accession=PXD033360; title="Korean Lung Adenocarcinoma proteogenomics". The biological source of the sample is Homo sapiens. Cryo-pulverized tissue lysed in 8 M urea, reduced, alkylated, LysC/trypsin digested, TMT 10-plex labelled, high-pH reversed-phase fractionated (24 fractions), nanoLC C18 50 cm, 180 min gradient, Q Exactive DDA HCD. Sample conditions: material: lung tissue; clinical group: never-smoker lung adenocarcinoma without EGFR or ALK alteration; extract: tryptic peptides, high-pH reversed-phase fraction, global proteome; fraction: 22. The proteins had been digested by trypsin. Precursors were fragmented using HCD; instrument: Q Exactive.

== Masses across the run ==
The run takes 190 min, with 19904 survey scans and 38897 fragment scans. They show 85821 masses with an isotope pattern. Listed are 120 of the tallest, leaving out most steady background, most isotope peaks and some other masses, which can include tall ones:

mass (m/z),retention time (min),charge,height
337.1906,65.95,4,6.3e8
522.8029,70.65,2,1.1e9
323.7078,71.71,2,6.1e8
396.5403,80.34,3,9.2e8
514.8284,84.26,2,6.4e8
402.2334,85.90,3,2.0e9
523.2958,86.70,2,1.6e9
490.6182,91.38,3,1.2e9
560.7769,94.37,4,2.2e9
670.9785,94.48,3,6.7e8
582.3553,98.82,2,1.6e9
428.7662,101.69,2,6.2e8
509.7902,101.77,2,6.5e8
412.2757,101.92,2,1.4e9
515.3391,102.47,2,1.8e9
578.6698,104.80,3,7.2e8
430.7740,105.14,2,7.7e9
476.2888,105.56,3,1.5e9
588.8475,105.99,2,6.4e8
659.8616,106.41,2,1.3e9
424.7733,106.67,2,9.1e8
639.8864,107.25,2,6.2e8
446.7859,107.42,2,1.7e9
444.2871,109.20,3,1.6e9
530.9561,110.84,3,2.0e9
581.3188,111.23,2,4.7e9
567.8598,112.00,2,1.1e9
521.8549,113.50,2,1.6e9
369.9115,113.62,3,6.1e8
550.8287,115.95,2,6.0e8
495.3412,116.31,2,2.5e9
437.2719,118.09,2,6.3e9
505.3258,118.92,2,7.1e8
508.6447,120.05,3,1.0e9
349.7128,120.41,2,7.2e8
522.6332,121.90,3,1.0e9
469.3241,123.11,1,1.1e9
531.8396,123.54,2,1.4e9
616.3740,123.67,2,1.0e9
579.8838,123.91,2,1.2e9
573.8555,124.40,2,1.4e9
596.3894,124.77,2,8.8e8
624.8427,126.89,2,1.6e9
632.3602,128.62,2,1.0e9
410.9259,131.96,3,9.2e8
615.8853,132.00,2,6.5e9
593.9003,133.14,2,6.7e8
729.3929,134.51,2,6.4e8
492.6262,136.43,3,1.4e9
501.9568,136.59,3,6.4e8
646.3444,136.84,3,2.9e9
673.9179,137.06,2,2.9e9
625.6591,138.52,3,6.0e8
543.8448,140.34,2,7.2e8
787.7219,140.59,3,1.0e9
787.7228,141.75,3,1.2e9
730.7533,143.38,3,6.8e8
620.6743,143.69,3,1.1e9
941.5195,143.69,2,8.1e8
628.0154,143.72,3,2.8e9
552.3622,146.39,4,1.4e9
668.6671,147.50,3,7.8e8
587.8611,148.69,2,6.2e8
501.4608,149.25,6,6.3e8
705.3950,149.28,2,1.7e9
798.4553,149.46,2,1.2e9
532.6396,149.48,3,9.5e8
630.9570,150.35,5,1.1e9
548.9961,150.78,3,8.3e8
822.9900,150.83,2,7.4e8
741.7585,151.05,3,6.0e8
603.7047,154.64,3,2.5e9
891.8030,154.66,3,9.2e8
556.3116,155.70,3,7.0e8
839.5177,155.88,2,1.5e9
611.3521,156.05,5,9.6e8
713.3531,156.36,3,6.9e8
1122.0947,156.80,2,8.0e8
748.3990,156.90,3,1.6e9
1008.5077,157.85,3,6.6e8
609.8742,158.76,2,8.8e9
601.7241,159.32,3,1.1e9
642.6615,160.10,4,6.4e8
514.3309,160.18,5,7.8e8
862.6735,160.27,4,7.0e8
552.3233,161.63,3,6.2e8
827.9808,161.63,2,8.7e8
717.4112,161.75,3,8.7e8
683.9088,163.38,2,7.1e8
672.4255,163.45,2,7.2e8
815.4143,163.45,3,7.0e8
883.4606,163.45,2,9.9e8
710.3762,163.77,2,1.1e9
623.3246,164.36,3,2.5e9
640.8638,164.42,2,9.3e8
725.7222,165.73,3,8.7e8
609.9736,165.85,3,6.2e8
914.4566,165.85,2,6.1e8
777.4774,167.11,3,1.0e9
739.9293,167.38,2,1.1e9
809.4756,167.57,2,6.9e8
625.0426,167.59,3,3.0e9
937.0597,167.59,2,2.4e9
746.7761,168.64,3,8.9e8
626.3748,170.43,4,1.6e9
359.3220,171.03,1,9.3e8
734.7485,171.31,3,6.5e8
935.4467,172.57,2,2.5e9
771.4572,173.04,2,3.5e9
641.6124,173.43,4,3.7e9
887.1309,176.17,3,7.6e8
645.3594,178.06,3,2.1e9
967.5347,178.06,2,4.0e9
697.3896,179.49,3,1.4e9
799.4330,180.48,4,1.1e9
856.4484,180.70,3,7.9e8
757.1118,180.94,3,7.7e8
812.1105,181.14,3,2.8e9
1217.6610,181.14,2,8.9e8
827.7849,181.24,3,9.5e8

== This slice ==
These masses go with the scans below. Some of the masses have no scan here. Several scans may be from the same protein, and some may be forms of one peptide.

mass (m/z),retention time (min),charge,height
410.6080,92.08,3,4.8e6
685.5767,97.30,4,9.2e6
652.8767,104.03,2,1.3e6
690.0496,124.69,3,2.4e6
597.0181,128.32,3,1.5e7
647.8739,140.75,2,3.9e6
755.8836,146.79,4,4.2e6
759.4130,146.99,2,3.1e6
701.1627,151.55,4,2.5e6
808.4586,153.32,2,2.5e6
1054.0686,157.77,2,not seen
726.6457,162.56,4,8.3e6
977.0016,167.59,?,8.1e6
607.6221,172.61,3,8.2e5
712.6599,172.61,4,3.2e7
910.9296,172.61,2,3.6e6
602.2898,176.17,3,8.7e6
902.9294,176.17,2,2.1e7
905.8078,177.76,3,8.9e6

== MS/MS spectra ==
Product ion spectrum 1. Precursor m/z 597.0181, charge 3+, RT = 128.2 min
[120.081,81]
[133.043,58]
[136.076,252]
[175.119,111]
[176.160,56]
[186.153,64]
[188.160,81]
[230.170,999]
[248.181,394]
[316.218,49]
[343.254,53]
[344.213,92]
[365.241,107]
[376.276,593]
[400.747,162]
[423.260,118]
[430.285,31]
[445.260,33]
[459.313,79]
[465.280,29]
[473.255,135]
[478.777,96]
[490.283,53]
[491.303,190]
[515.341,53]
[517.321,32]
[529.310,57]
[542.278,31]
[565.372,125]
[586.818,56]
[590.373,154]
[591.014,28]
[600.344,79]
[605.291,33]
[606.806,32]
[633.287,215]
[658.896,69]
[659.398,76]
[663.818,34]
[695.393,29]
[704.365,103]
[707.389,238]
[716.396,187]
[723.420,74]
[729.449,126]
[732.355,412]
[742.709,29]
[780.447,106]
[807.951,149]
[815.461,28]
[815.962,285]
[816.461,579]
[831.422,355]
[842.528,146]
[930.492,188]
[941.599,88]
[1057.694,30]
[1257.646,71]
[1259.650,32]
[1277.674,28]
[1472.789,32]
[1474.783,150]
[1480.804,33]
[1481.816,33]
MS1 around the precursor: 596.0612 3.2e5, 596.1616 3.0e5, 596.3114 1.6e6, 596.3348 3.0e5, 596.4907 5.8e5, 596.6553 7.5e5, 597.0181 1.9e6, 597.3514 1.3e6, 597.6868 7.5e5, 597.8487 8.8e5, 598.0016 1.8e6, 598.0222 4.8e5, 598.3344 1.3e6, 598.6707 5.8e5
Assigned peaks: 376.28 = y1; 491.30 = y2; 590.37 = y3; 430.29 = y5++; 1057.69 = y7; 658.90 = y9++; 723.42 = y10++; 344.21 = b1; 473.26 = b2; 633.29 = b3; 732.36 = b4; 831.42 = b5; 930.49 = b6; 600.34 = b8++; 707.39 = b10++; 729.45 = y4-NH3; 842.53 = y5-NH3; 941.60 = y6-NH3; 316.22 = a1; 445.26 = a2; 605.29 = a3; 704.37 = a4; 591.01 = precursor-H2O+++; 133.04 = immonium C(cam); 230.17 = cleaved tag; 659.40 = y9++ M+1
First choice: (tmt)-NEC(cam)VVVIRVDK(tmt)
How sure: 99%
Source protein: Eukaryotic translation initiation factor 2 subunit 1 (EIF2S1, P05198)

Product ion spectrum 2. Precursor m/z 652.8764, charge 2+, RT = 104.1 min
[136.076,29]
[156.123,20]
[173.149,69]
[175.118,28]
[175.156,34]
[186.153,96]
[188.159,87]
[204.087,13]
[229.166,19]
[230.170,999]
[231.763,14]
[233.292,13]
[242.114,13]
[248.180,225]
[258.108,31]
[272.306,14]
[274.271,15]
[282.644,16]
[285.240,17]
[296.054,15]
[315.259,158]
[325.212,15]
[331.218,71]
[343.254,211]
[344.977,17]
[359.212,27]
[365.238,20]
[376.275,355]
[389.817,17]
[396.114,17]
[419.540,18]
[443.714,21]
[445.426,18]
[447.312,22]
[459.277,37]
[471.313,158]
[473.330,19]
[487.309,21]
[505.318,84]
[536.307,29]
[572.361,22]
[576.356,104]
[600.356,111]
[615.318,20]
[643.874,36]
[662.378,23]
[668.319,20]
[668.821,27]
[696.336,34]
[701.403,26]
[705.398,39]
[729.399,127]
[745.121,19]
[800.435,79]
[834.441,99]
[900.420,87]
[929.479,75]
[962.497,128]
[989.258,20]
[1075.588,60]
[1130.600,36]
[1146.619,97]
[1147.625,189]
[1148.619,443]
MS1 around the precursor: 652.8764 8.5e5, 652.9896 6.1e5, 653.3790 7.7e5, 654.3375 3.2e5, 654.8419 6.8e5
Assigned peaks: 376.28 = y1; 505.32 = y2; 576.36 = y3; 705.40 = y4; 962.50 = y6; 343.25 = b1; 600.36 = b3; 729.40 = b4; 800.44 = b5; 929.48 = b6; 487.31 = y2-H2O; 315.26 = a1; 572.36 = a3; 701.40 = a4; 643.87 = precursor-H2O++; 230.17 = cleaved tag
First choice: (tmt)-LEQEAEK(tmt)
How sure: 35%
Lower-ranked matches: (tmt)-LQEEEAK(tmt) (confidence 25%)

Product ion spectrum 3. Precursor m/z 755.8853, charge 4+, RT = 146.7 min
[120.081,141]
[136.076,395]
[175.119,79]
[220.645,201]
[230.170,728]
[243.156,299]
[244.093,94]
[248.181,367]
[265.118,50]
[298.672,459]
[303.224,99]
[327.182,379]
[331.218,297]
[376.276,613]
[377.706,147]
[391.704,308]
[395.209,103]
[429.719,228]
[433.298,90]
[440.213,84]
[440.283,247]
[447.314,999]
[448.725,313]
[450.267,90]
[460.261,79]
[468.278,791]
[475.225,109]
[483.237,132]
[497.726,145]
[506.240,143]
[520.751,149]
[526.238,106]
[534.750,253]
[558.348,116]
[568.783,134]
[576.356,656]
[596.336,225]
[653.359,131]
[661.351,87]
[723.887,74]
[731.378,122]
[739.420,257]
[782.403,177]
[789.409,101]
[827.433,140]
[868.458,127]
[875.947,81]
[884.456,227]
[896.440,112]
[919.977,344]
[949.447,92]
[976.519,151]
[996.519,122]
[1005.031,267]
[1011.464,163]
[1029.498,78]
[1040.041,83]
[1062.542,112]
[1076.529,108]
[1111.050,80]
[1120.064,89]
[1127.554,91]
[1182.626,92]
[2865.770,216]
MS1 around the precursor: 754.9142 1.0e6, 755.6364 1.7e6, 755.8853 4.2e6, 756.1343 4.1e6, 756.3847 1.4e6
Assigned peaks: 376.28 = y1; 447.31 = y2; 576.36 = y3; 739.42 = y4; 868.46 = y5; 1182.63 = y8; 827.43 = y12++; 884.46 = y13++; 919.98 = y14++; 976.52 = y15++; 1005.03 = y16++; 1062.54 = y17++; 331.22 = b1; 468.28 = b2; 596.34 = b3; 298.67 = b3++; 653.36 = b4; 327.18 = b4++; 782.40 = b5; 391.70 = b5++; 896.44 = b6; 448.73 = b6++; 1011.46 = b7; 506.24 = b7++; 534.75 = b8++; 1076.53 = b18++; 558.35 = y3-H2O; 875.95 = y13-NH3++; 996.52 = y16-NH3++; 1111.05 = y18-NH3++; 450.27 = b2-H2O; 440.21 = b6-NH3++; 497.73 = b7-NH3++; 526.24 = b8-NH3++; 303.22 = a1; 440.28 = a2; 244.09 = int(EN); 136.08 = immonium Y; 230.17 = cleaved tag
First choice: (tmt)-THQGENN(deam)GLANSIRDSLNEYEAK(tmt) as its M+1 isotope
How sure: 90%
Source protein: Laminin subunit alpha-3 (LAMA3, Q16787)

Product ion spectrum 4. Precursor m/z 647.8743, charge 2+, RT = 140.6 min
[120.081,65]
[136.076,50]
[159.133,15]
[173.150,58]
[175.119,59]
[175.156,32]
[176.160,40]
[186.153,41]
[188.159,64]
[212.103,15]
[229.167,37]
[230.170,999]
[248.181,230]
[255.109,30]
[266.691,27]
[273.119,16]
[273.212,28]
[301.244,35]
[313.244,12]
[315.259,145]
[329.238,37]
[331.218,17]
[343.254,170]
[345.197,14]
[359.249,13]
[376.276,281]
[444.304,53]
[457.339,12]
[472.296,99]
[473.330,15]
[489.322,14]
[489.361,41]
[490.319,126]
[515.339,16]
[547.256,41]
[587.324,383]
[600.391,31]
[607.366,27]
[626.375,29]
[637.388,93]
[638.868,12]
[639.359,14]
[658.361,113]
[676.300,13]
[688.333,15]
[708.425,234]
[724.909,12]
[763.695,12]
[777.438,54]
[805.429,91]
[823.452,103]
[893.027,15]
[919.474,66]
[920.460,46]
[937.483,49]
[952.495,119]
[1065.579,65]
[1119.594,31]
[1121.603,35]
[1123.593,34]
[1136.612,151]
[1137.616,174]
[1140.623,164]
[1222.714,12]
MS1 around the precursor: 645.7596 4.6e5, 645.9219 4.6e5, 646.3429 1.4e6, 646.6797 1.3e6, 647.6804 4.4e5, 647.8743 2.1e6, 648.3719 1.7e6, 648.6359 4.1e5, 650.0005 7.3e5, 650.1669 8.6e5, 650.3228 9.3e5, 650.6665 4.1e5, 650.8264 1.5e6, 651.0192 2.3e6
Assigned peaks: 376.28 = y1; 490.32 = y2; 637.39 = y3; 708.43 = y4; 823.45 = y5; 952.50 = y6; 343.25 = b1; 472.30 = b2; 587.32 = b3; 658.36 = b4; 805.43 = b5; 919.47 = b6; 359.25 = y1-NH3; 315.26 = a1; 444.30 = a2; 777.44 = a5; 638.87 = precursor-H2O++; 639.36 = precursor-NH3++; 120.08 = immonium F; 230.17 = cleaved tag
First choice: (tmt)-LEDAFNK(tmt)
How sure: 95%
Source protein: Filamin A-interacting protein 1-like (FILIP1L, Q4L180)

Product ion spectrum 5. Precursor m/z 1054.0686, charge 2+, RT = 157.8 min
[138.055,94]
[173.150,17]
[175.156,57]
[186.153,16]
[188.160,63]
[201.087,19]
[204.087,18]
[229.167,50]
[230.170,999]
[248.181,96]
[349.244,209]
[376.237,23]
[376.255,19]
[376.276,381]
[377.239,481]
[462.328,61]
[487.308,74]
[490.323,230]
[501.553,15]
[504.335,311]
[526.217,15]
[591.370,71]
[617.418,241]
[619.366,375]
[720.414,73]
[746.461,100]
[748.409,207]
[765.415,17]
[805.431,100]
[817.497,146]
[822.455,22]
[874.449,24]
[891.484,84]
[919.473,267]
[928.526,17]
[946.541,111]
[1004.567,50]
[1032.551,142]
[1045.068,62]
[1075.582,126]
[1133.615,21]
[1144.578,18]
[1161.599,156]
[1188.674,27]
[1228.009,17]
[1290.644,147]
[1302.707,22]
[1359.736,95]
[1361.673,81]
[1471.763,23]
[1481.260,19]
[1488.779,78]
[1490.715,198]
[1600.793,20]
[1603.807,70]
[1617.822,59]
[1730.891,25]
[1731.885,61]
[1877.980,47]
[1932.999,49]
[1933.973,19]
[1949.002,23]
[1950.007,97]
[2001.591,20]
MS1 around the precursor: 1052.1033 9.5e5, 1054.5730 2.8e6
Assigned peaks: 376.28 = y1; 504.34 = y2; 617.42 = y3; 746.46 = y4; 817.50 = y5; 946.54 = y6; 1075.58 = y7; 1188.67 = y8; 1302.71 = y9; 1359.74 = y10; 1488.78 = y11; 1617.82 = y12; 1730.89 = y13; 377.24 = b1; 490.32 = b2; 619.37 = b3; 748.41 = b4; 805.43 = b5; 919.47 = b6; 1032.55 = b7; 1161.60 = b8; 1290.64 = b9; 1361.67 = b10; 1490.72 = b11; 1603.81 = b12; 487.31 = y2-NH3; 928.53 = y6-H2O; 1600.79 = y12-NH3; 1144.58 = b8-NH3; 349.24 = a1; 462.33 = a2; 591.37 = a3; 720.41 = a4; 891.48 = a6; 1004.57 = a7; 1045.07 = precursor-H2O++; 201.09 = int(EA); 230.17 = cleaved tag
First choice: (tmt)-FLEEGNLEEAEIQK(tmt)
How sure: 99%
Source protein: Oxysterol-binding protein-related protein 3 (OSBPL3, Q9H4L5)

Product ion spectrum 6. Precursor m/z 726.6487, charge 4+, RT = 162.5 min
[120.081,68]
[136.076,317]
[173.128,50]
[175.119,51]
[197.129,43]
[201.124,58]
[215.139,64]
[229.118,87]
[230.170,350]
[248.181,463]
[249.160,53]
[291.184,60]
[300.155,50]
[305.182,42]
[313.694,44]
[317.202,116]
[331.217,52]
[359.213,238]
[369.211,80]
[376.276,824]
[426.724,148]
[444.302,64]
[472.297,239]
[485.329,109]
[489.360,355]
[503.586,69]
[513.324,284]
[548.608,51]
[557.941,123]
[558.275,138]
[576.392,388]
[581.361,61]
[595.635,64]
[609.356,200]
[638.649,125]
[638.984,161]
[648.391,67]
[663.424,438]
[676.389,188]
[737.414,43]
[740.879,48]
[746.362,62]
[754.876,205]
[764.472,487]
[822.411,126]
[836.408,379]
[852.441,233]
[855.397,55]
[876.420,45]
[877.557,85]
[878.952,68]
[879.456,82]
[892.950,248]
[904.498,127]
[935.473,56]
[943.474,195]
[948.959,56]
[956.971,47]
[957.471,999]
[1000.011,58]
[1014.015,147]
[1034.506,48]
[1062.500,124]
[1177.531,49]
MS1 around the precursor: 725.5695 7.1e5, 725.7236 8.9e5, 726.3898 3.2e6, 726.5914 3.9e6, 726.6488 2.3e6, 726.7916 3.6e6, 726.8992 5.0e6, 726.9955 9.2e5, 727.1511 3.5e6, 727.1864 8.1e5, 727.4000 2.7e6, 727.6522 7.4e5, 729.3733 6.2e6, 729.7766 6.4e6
Assigned peaks: 376.28 = y1; 489.36 = y2; 576.39 = y3; 663.42 = y4; 764.47 = y5; 877.56 = y6; 359.21 = b1; 472.30 = b2; 609.36 = b3; 305.18 = b3++; 737.41 = b4; 369.21 = b4++; 852.44 = b5; 426.72 = b5++; 754.88 = b10++; 503.59 = b10+++; 836.41 = b11++; 557.94 = b11+++; 892.95 = b12++; 595.64 = b12+++; 957.47 = b13++; 638.65 = b13+++; 1014.02 = b14++; 746.36 = b10-NH3++; 948.96 = b13-NH3++; 331.22 = a1; 444.30 = a2; 581.36 = a3; 173.13 = int(SI-CO); 197.13 = int(IT-H2O); 201.12 = int(SI); 215.14 = int(IT); 136.08 = immonium Y; 230.17 = cleaved tag; 558.28 = b11+++ M+1; 638.98 = b13+++ M+1
First choice: (tmt)-EIHQDWANREYIEIITSSIK(tmt)
How sure: 99%
Source protein: Protein BRICK1 (BRK1, Q8WUW1)

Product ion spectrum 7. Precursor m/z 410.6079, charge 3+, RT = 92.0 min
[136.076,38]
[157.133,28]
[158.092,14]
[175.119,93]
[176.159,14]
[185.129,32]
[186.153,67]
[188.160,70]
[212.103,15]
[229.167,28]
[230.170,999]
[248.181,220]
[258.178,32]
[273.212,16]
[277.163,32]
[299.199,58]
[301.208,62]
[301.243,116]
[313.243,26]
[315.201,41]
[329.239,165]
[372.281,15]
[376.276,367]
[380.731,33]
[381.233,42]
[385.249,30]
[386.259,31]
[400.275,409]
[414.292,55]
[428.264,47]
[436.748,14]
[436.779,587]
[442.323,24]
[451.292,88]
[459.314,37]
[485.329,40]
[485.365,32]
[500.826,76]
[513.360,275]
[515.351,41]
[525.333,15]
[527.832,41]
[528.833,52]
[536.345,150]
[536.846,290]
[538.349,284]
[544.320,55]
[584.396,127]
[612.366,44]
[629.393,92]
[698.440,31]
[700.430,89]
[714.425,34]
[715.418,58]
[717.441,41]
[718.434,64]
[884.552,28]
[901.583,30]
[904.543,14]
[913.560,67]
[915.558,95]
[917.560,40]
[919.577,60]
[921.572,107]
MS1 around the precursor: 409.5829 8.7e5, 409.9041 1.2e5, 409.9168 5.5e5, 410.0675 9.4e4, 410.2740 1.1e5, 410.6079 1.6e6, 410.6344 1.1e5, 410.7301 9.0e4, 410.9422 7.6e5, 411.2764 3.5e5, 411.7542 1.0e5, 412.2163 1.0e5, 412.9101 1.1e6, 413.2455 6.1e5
Assigned peaks: 376.28 = y1; 901.58 = y6; 451.29 = y6++; 329.24 = b1; 400.28 = b2; 513.36 = b3; 584.40 = b4; 698.44 = b5; 515.35 = y2-NH3; 258.18 = y2-NH3++; 629.39 = y3-NH3; 315.20 = y3-NH3++; 700.43 = y4-NH3; 884.55 = y6-NH3; 301.24 = a1; 372.28 = a2; 485.37 = a3; 230.17 = cleaved tag
First choice: (tmt)-VALANRK(tmt)
How sure: 99%
Source protein: Peptidyl-prolyl cis-trans isomerase FKBP8 (FKBP8, Q14318)

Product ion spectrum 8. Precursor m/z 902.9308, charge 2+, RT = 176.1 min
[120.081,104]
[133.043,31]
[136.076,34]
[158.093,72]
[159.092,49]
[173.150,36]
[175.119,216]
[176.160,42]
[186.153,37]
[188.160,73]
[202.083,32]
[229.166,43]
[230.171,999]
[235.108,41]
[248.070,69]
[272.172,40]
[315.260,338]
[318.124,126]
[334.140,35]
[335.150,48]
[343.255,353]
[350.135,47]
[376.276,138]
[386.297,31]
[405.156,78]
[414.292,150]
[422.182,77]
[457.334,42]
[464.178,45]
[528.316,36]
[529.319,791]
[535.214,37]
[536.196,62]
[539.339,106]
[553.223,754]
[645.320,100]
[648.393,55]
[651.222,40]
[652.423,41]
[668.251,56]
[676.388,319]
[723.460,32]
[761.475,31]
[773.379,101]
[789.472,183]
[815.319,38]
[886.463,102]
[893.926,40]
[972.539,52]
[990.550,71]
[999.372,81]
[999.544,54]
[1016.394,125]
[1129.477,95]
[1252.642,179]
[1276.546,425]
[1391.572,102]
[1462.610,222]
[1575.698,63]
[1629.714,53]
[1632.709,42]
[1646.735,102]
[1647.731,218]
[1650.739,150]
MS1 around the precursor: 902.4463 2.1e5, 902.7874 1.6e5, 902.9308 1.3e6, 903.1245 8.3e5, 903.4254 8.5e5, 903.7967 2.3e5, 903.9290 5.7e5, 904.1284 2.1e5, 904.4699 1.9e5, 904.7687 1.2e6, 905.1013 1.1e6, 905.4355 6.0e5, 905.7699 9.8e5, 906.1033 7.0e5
Assigned peaks: 175.12 = y1; 335.15 = y2; 422.18 = y3; 553.22 = y4; 668.25 = y5; 815.32 = y6; 1016.39 = y8; 1129.48 = y9; 1276.55 = y10; 1391.57 = y11; 1462.61 = y12; 343.26 = b1; 414.29 = b2; 529.32 = b3; 676.39 = b4; 789.47 = b5; 990.55 = b7; 1252.64 = b9; 158.09 = y1-NH3; 318.12 = y2-NH3; 405.16 = y3-NH3; 535.21 = y4-H2O; 536.20 = y4-NH3; 651.22 = y5-NH3; 999.37 = y8-NH3; 972.54 = b7-H2O; 315.26 = a1; 386.30 = a2; 648.39 = a4; 761.48 = a5; 893.93 = precursor-H2O++; 202.08 = int(NS); 235.11 = int(SF); 248.07 = int(SC(cam)); 334.14 = int(ADF); 350.14 = int(SFD); 464.18 = int(NSFD); 120.08 = immonium F; 133.04 = immonium C(cam); 230.17 = cleaved tag
First choice: (tmt)-IADFLNSFDMSC(cam)R
How sure: 99%
Source protein: Protein BRICK1 (BRK1, Q8WUW1)

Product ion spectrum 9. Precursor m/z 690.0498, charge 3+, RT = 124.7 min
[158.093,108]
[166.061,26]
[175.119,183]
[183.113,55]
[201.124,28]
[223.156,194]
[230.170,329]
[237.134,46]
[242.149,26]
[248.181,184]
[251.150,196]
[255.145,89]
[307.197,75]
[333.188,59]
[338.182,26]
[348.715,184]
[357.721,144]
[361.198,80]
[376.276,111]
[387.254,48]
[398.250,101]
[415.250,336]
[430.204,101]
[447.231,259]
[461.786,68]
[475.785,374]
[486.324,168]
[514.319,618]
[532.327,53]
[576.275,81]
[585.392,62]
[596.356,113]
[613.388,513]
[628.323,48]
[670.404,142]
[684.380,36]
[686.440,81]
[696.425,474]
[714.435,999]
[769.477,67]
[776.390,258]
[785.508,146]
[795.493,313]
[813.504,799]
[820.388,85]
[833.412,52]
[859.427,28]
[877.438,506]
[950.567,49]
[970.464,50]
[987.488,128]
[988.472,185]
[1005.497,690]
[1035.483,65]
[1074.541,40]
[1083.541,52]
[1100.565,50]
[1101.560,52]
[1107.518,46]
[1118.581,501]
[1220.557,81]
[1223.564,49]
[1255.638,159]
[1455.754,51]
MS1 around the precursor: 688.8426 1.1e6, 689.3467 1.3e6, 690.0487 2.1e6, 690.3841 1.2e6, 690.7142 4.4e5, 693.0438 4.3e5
Assigned peaks: 175.12 = y1; 333.19 = y3; 447.23 = y4; 576.28 = y5; 776.39 = y7; 877.44 = y8; 1005.50 = y9; 1118.58 = y10; 1255.64 = y11; 628.32 = y11++; 1455.75 = y13; 415.25 = b2; 514.32 = b3; 613.39 = b4; 714.44 = b5; 813.50 = b6; 950.57 = b7; 475.79 = b7++; 532.33 = b8++; 596.36 = b9++; 158.09 = y1-NH3; 430.20 = y4-NH3; 859.43 = y8-H2O; 987.49 = y9-H2O; 988.47 = y9-NH3; 1100.57 = y10-H2O; 1101.56 = y10-NH3; 696.43 = b5-H2O; 795.49 = b6-H2O; 387.25 = a2; 486.32 = a3; 585.39 = a4; 686.44 = a5; 785.51 = a6; 684.38 = precursor-NH3+++; 183.11 = int(VT-H2O); 201.12 = int(VT); 223.16 = int(HL-CO); 237.13 = int(VH); 242.15 = int(LQ); 251.15 = int(HL); 338.18 = int(TVH); 230.17 = cleaved tag
First choice: (tmt)-GQVVTVHLQTSLENGTR
How sure: 99%
Source protein: Peptidyl-prolyl cis-trans isomerase FKBP8 (FKBP8, Q14318)

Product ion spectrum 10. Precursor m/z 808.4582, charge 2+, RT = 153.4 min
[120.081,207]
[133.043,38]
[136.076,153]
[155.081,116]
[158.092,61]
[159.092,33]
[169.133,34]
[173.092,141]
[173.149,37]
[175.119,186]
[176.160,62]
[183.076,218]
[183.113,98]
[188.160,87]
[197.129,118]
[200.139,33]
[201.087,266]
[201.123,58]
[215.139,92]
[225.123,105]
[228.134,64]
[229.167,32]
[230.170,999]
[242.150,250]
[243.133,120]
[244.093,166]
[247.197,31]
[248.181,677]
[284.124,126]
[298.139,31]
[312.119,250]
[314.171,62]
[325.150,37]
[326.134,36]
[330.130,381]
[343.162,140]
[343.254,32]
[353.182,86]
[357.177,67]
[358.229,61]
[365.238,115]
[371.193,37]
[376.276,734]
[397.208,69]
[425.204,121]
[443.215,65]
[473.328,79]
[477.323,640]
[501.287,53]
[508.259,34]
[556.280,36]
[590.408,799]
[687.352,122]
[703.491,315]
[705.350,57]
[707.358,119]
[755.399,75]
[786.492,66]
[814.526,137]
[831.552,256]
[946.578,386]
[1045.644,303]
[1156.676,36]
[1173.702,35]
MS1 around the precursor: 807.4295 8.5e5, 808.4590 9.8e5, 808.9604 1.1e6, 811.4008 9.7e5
Assigned peaks: 376.28 = y1; 477.32 = y2; 590.41 = y3; 703.49 = y4; 831.55 = y5; 946.58 = y6; 1045.64 = y7; 1173.70 = y8; 201.09 = b2; 330.13 = b3; 443.22 = b4; 814.53 = y5-NH3; 1156.68 = y8-NH3; 183.08 = b2-H2O; 312.12 = b3-H2O; 425.20 = b4-H2O; 173.09 = a2; 197.13 = int(LT-H2O); 200.14 = int(QV-CO); 215.14 = int(LT); 225.12 = int(EL-H2O); 228.13 = int(QV); 242.15 = int(LQ); 243.13 = int(EL); 244.09 = int(DQ); 314.17 = int(AEL); 343.16 = int(QVD); 353.18 = int(ELQ-H2O); 357.18 = int(DQI); 371.19 = int(ELQ); 230.17 = cleaved tag
First choice: EAELQVDQILTK(tmt)
How sure: 99%
Source protein: Laminin subunit alpha-3 (LAMA3, Q16787)

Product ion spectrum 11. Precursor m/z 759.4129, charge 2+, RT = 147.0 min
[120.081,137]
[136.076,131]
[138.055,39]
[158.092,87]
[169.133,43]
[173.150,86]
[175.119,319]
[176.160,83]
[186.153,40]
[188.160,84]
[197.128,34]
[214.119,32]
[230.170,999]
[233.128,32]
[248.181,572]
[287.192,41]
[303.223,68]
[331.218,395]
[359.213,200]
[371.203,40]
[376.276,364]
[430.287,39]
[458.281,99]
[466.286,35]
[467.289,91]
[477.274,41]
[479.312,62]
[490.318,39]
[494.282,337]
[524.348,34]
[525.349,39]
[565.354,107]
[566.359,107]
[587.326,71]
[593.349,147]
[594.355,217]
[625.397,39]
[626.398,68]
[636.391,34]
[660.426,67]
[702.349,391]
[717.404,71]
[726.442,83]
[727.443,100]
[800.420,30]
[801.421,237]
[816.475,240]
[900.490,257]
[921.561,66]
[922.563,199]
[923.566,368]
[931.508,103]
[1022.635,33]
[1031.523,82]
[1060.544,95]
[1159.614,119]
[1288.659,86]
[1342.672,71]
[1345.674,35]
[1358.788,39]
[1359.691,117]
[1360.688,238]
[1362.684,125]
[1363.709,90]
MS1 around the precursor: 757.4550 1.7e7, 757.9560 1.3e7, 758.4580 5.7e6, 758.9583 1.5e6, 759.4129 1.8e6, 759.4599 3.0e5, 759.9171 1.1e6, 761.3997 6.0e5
Assigned peaks: 175.12 = y1; 717.40 = y6; 816.48 = y7; 931.51 = y8; 1060.54 = y9; 1159.61 = y10; 359.21 = b1; 458.28 = b2; 587.33 = b3; 702.35 = b4; 801.42 = b5; 900.49 = b6; 1031.52 = b7; 158.09 = y1-NH3; 371.20 = y3-NH3; 331.22 = a1; 430.29 = a2; 230.17 = cleaved tag
First choice: (tmt)-EVEDVVMVNVR
How sure: 99%
Source protein: Eukaryotic translation initiation factor 2 subunit 1 (EIF2S1, P05198)

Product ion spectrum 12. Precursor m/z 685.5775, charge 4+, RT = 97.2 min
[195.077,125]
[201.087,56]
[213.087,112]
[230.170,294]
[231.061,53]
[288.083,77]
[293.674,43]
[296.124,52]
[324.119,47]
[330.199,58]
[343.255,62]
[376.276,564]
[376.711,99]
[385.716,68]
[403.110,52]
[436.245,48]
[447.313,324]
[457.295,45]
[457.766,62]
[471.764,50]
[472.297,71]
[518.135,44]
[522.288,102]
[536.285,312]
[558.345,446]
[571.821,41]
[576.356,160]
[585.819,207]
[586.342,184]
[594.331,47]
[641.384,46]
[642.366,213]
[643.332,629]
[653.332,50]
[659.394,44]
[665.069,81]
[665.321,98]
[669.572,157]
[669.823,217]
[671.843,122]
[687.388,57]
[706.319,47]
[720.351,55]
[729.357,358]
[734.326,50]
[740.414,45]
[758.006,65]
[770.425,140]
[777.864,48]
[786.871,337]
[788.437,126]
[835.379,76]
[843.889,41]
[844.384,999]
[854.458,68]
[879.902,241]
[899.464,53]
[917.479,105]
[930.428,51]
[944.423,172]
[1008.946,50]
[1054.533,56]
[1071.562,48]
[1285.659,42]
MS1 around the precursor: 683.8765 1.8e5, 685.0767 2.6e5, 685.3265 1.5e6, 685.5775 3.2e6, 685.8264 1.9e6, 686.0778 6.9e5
Assigned peaks: 376.28 = y1; 447.31 = y2; 576.36 = y3; 343.26 = b1; 472.30 = b2; 436.25 = b5++; 471.76 = b6++; 1071.56 = b7; 536.29 = b7++; 585.82 = b8++; 1285.66 = b9; 643.33 = b9++; 671.84 = b10++; 729.36 = b11++; 786.87 = b12++; 844.38 = b13++; 879.90 = b14++; 944.42 = b15++; 1008.95 = b16++; 558.35 = y3-H2O; 659.39 = y4-CH4SO; 788.44 = y5-CH4SO; 917.48 = y6-CH4SO; 740.41 = b4-NH3; 854.46 = b5-NH3; 1054.53 = b7-NH3; 720.35 = b11-H2O++; 777.86 = b12-H2O++; 835.38 = b13-H2O++; 669.57 = precursor-CH4SO++++; 201.09 = int(AE); 231.06 = int(DD); 288.08 = int(DGD); 403.11 = int(DGDD); 230.17 = cleaved tag; 669.82 = precursor-CH4SO++++ M+1
First choice: (tmt)-LERENAEVDGDDDAEEM(ox)EAK(tmt)
How sure: 90%
Source protein: Eukaryotic translation initiation factor 2 subunit 1 (EIF2S1, P05198)

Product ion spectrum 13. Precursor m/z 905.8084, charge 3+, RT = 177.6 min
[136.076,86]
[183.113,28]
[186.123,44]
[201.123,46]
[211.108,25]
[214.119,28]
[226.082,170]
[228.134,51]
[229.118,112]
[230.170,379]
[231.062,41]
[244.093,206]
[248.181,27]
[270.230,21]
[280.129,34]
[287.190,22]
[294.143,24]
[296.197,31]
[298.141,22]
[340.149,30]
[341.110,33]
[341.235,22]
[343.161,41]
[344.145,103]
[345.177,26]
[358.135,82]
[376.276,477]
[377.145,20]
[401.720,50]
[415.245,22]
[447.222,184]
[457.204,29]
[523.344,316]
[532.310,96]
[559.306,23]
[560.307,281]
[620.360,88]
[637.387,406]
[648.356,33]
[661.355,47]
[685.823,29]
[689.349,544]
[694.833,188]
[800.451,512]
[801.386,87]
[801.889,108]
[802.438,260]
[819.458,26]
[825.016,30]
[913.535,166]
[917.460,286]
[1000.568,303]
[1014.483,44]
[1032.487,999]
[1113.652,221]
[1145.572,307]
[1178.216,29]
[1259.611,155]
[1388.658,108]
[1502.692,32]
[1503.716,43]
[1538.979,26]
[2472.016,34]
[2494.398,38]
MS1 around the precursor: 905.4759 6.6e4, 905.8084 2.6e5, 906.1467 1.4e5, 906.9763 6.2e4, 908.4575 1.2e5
Assigned peaks: 376.28 = y1; 523.34 = y2; 637.39 = y3; 800.45 = y4; 913.54 = y5; 1000.57 = y6; 1113.65 = y7; 287.19 = b1; 447.22 = b2; 560.31 = b3; 689.35 = b4; 802.44 = b5; 917.46 = b6; 1032.49 = b7; 1145.57 = b8; 1259.61 = b9; 1388.66 = b10; 1502.69 = b11; 620.36 = y3-NH3; 1014.48 = b7-H2O; 532.31 = a3; 661.36 = a4; 183.11 = int(LS-H2O); 186.12 = int(NV-CO); 201.12 = int(LS); 214.12 = int(NV); 226.08 = int(NE-H2O); 228.13 = int(LN); 229.12 = int(LD); 231.06 = int(DD); 244.09 = int(NE); 343.16 = int(DLN); 344.15 = int(LDD); 358.14 = int(NEN); 457.20 = int(NENV); 136.08 = immonium Y; 230.17 = cleaved tag
First choice: (tmt)-GC(cam)IELDDLNENVLSLYNFK(tmt) as its M+1 isotope
How sure: 99%
Source protein: Laminin subunit alpha-3 (LAMA3, Q16787)

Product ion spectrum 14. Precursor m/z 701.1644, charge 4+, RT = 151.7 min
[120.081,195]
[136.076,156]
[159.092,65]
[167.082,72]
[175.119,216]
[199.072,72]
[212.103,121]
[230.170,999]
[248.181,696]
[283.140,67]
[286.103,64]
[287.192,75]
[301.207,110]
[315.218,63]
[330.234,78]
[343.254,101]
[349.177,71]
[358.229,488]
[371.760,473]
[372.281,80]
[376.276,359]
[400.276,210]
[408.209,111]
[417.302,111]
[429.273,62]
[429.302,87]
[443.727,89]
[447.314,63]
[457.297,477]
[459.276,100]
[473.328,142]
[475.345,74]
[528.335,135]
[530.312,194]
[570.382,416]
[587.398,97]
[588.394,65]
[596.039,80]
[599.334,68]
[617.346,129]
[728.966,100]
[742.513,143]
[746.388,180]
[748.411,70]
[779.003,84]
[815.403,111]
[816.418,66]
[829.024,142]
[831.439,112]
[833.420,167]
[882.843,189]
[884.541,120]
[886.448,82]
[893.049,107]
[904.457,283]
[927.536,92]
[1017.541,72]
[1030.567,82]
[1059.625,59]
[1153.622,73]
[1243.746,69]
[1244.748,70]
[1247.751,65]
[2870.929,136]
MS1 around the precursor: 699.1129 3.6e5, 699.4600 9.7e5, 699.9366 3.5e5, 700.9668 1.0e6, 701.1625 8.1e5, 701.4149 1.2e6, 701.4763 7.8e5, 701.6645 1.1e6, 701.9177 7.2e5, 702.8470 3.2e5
Assigned peaks: 376.28 = y1; 315.22 = y3++; 742.51 = y4; 371.76 = y4++; 429.27 = y5++; 728.97 = y8++; 829.02 = y10++; 893.05 = y11++; 301.21 = b1; 459.28 = b3; 530.31 = b4; 617.35 = b5; 746.39 = b6; 833.42 = b7; 904.46 = b8; 1017.54 = b9; 1030.57 = b16++; 884.54 = y11-NH3++; 599.33 = b5-H2O; 815.40 = b7-H2O; 886.45 = b8-H2O; 230.17 = cleaved tag
First choice: (tmt)-AASASESALQTVIK(tmt)EDLPRK(tmt)
How sure: 99%
Source protein: Laminin subunit alpha-3 (LAMA3, Q16787)

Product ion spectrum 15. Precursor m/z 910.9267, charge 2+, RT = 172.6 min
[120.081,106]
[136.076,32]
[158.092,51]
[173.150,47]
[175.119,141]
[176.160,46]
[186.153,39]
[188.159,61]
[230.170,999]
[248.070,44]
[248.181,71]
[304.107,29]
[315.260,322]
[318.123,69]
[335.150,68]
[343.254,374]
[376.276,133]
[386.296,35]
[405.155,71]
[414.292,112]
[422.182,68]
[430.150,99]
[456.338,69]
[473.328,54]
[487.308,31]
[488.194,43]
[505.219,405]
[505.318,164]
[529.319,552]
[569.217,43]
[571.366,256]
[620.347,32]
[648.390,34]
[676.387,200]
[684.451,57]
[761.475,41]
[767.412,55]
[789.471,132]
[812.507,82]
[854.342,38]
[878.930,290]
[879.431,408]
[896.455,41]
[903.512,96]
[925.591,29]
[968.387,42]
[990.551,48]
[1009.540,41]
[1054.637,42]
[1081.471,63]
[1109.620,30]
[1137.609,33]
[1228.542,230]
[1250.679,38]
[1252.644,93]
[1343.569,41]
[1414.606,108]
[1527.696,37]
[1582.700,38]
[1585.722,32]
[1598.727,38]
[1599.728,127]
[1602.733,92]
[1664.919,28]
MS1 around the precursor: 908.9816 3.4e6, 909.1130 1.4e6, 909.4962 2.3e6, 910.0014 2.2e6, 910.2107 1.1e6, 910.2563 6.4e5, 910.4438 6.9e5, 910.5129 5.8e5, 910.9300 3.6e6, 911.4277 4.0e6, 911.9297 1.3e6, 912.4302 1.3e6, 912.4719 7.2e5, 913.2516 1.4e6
Compared with scan 8, this peptide measures about 15.99 Da heavier. Recurring here: that scan's b3, b4, b5, b7, b9, y1, y2 and y3. Moved by the same mass: scan 8's y4 to 569.22.
Assigned peaks: 175.12 = y1; 335.15 = y2; 422.18 = y3; 569.22 = y4; 343.25 = b1; 414.29 = b2; 529.32 = b3; 676.39 = b4; 789.47 = b5; 903.51 = b6; 990.55 = b7; 1137.61 = b8; 1252.64 = b9; 158.09 = y1-NH3; 318.12 = y2-NH3; 405.16 = y3-NH3; 505.22 = y4-CH4SO; 854.34 = y7-CH4SO; 968.39 = y8-CH4SO; 1081.47 = y9-CH4SO; 1228.54 = y10-CH4SO; 1343.57 = y11-CH4SO; 1414.61 = y12-CH4SO; 315.26 = a1; 386.30 = a2; 648.39 = a4; 761.48 = a5; 1109.62 = a8; 878.93 = precursor-CH4SO++; 120.08 = immonium F; 230.17 = cleaved tag; 879.43 = precursor-CH4SO++ M+1
First choice: (tmt)-IADFLNSFDM(ox)SC(cam)R
How sure: 99%
Source protein: Protein BRICK1 (BRK1, Q8WUW1)

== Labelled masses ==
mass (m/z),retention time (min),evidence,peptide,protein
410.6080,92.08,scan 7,(tmt)-VALANRK(tmt),FKBP8
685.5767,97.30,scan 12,(tmt)-LERENAEVDGDDDAEEM(ox)EAK(tmt),EIF2S1
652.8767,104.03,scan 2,(tmt)-LEQEAEK(tmt) (only a guess),-
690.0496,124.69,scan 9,(tmt)-GQVVTVHLQTSLENGTR,FKBP8
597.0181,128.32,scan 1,(tmt)-NEC(cam)VVVIRVDK(tmt),EIF2S1
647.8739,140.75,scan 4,(tmt)-LEDAFNK(tmt),FILIP1L
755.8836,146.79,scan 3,(tmt)-THQGENN(deam)GLANSIRDSLNEYEAK(tmt) as its M+1 isotope,LAMA3
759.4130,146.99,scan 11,(tmt)-EVEDVVMVNVR,EIF2S1
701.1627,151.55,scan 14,(tmt)-AASASESALQTVIK(tmt)EDLPRK(tmt),LAMA3
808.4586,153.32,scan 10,EAELQVDQILTK(tmt),LAMA3
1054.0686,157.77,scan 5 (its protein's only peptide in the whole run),(tmt)-FLEEGNLEEAEIQK(tmt),OSBPL3 (rests on one peptide)
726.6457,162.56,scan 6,(tmt)-EIHQDWANREYIEIITSSIK(tmt),BRK1
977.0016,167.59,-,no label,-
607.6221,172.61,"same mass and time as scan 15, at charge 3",(tmt)-IADFLNSFDM(ox)SC(cam)R,BRK1
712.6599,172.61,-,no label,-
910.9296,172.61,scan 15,(tmt)-IADFLNSFDM(ox)SC(cam)R,BRK1
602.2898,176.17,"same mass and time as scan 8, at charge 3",(tmt)-IADFLNSFDMSC(cam)R,BRK1
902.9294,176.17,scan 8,(tmt)-IADFLNSFDMSC(cam)R,BRK1
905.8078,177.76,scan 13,(tmt)-GC(cam)IELDDLNENVLSLYNFK(tmt) as its M+1 isotope,LAMA3

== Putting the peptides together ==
- Scans 1, 11 and 12: 3 peptides of Eukaryotic translation initiation factor 2 subunit 1 (EIF2S1, P05198). These scans cover residues 15-25, 68-78 and 293-312 of its 315 residues.
- Scans 3, 10, 13 and 14: 4 peptides of Laminin subunit alpha-3 (LAMA3, Q16787). These scans cover residues 2012-2034, 2196-2215, 2468-2479 and 2560-2578 of its 3333 residues.
- Scans 6, 8 and 15: 2 peptides of Protein BRICK1 (BRK1, Q8WUW1). These scans cover residues 11-30 and 32-44 of its 75 residues.
- Scans 7 and 9: 2 peptides of Peptidyl-prolyl cis-trans isomerase FKBP8 (FKBP8, Q14318). These scans cover residues 120-136 and 218-224 of its 412 residues.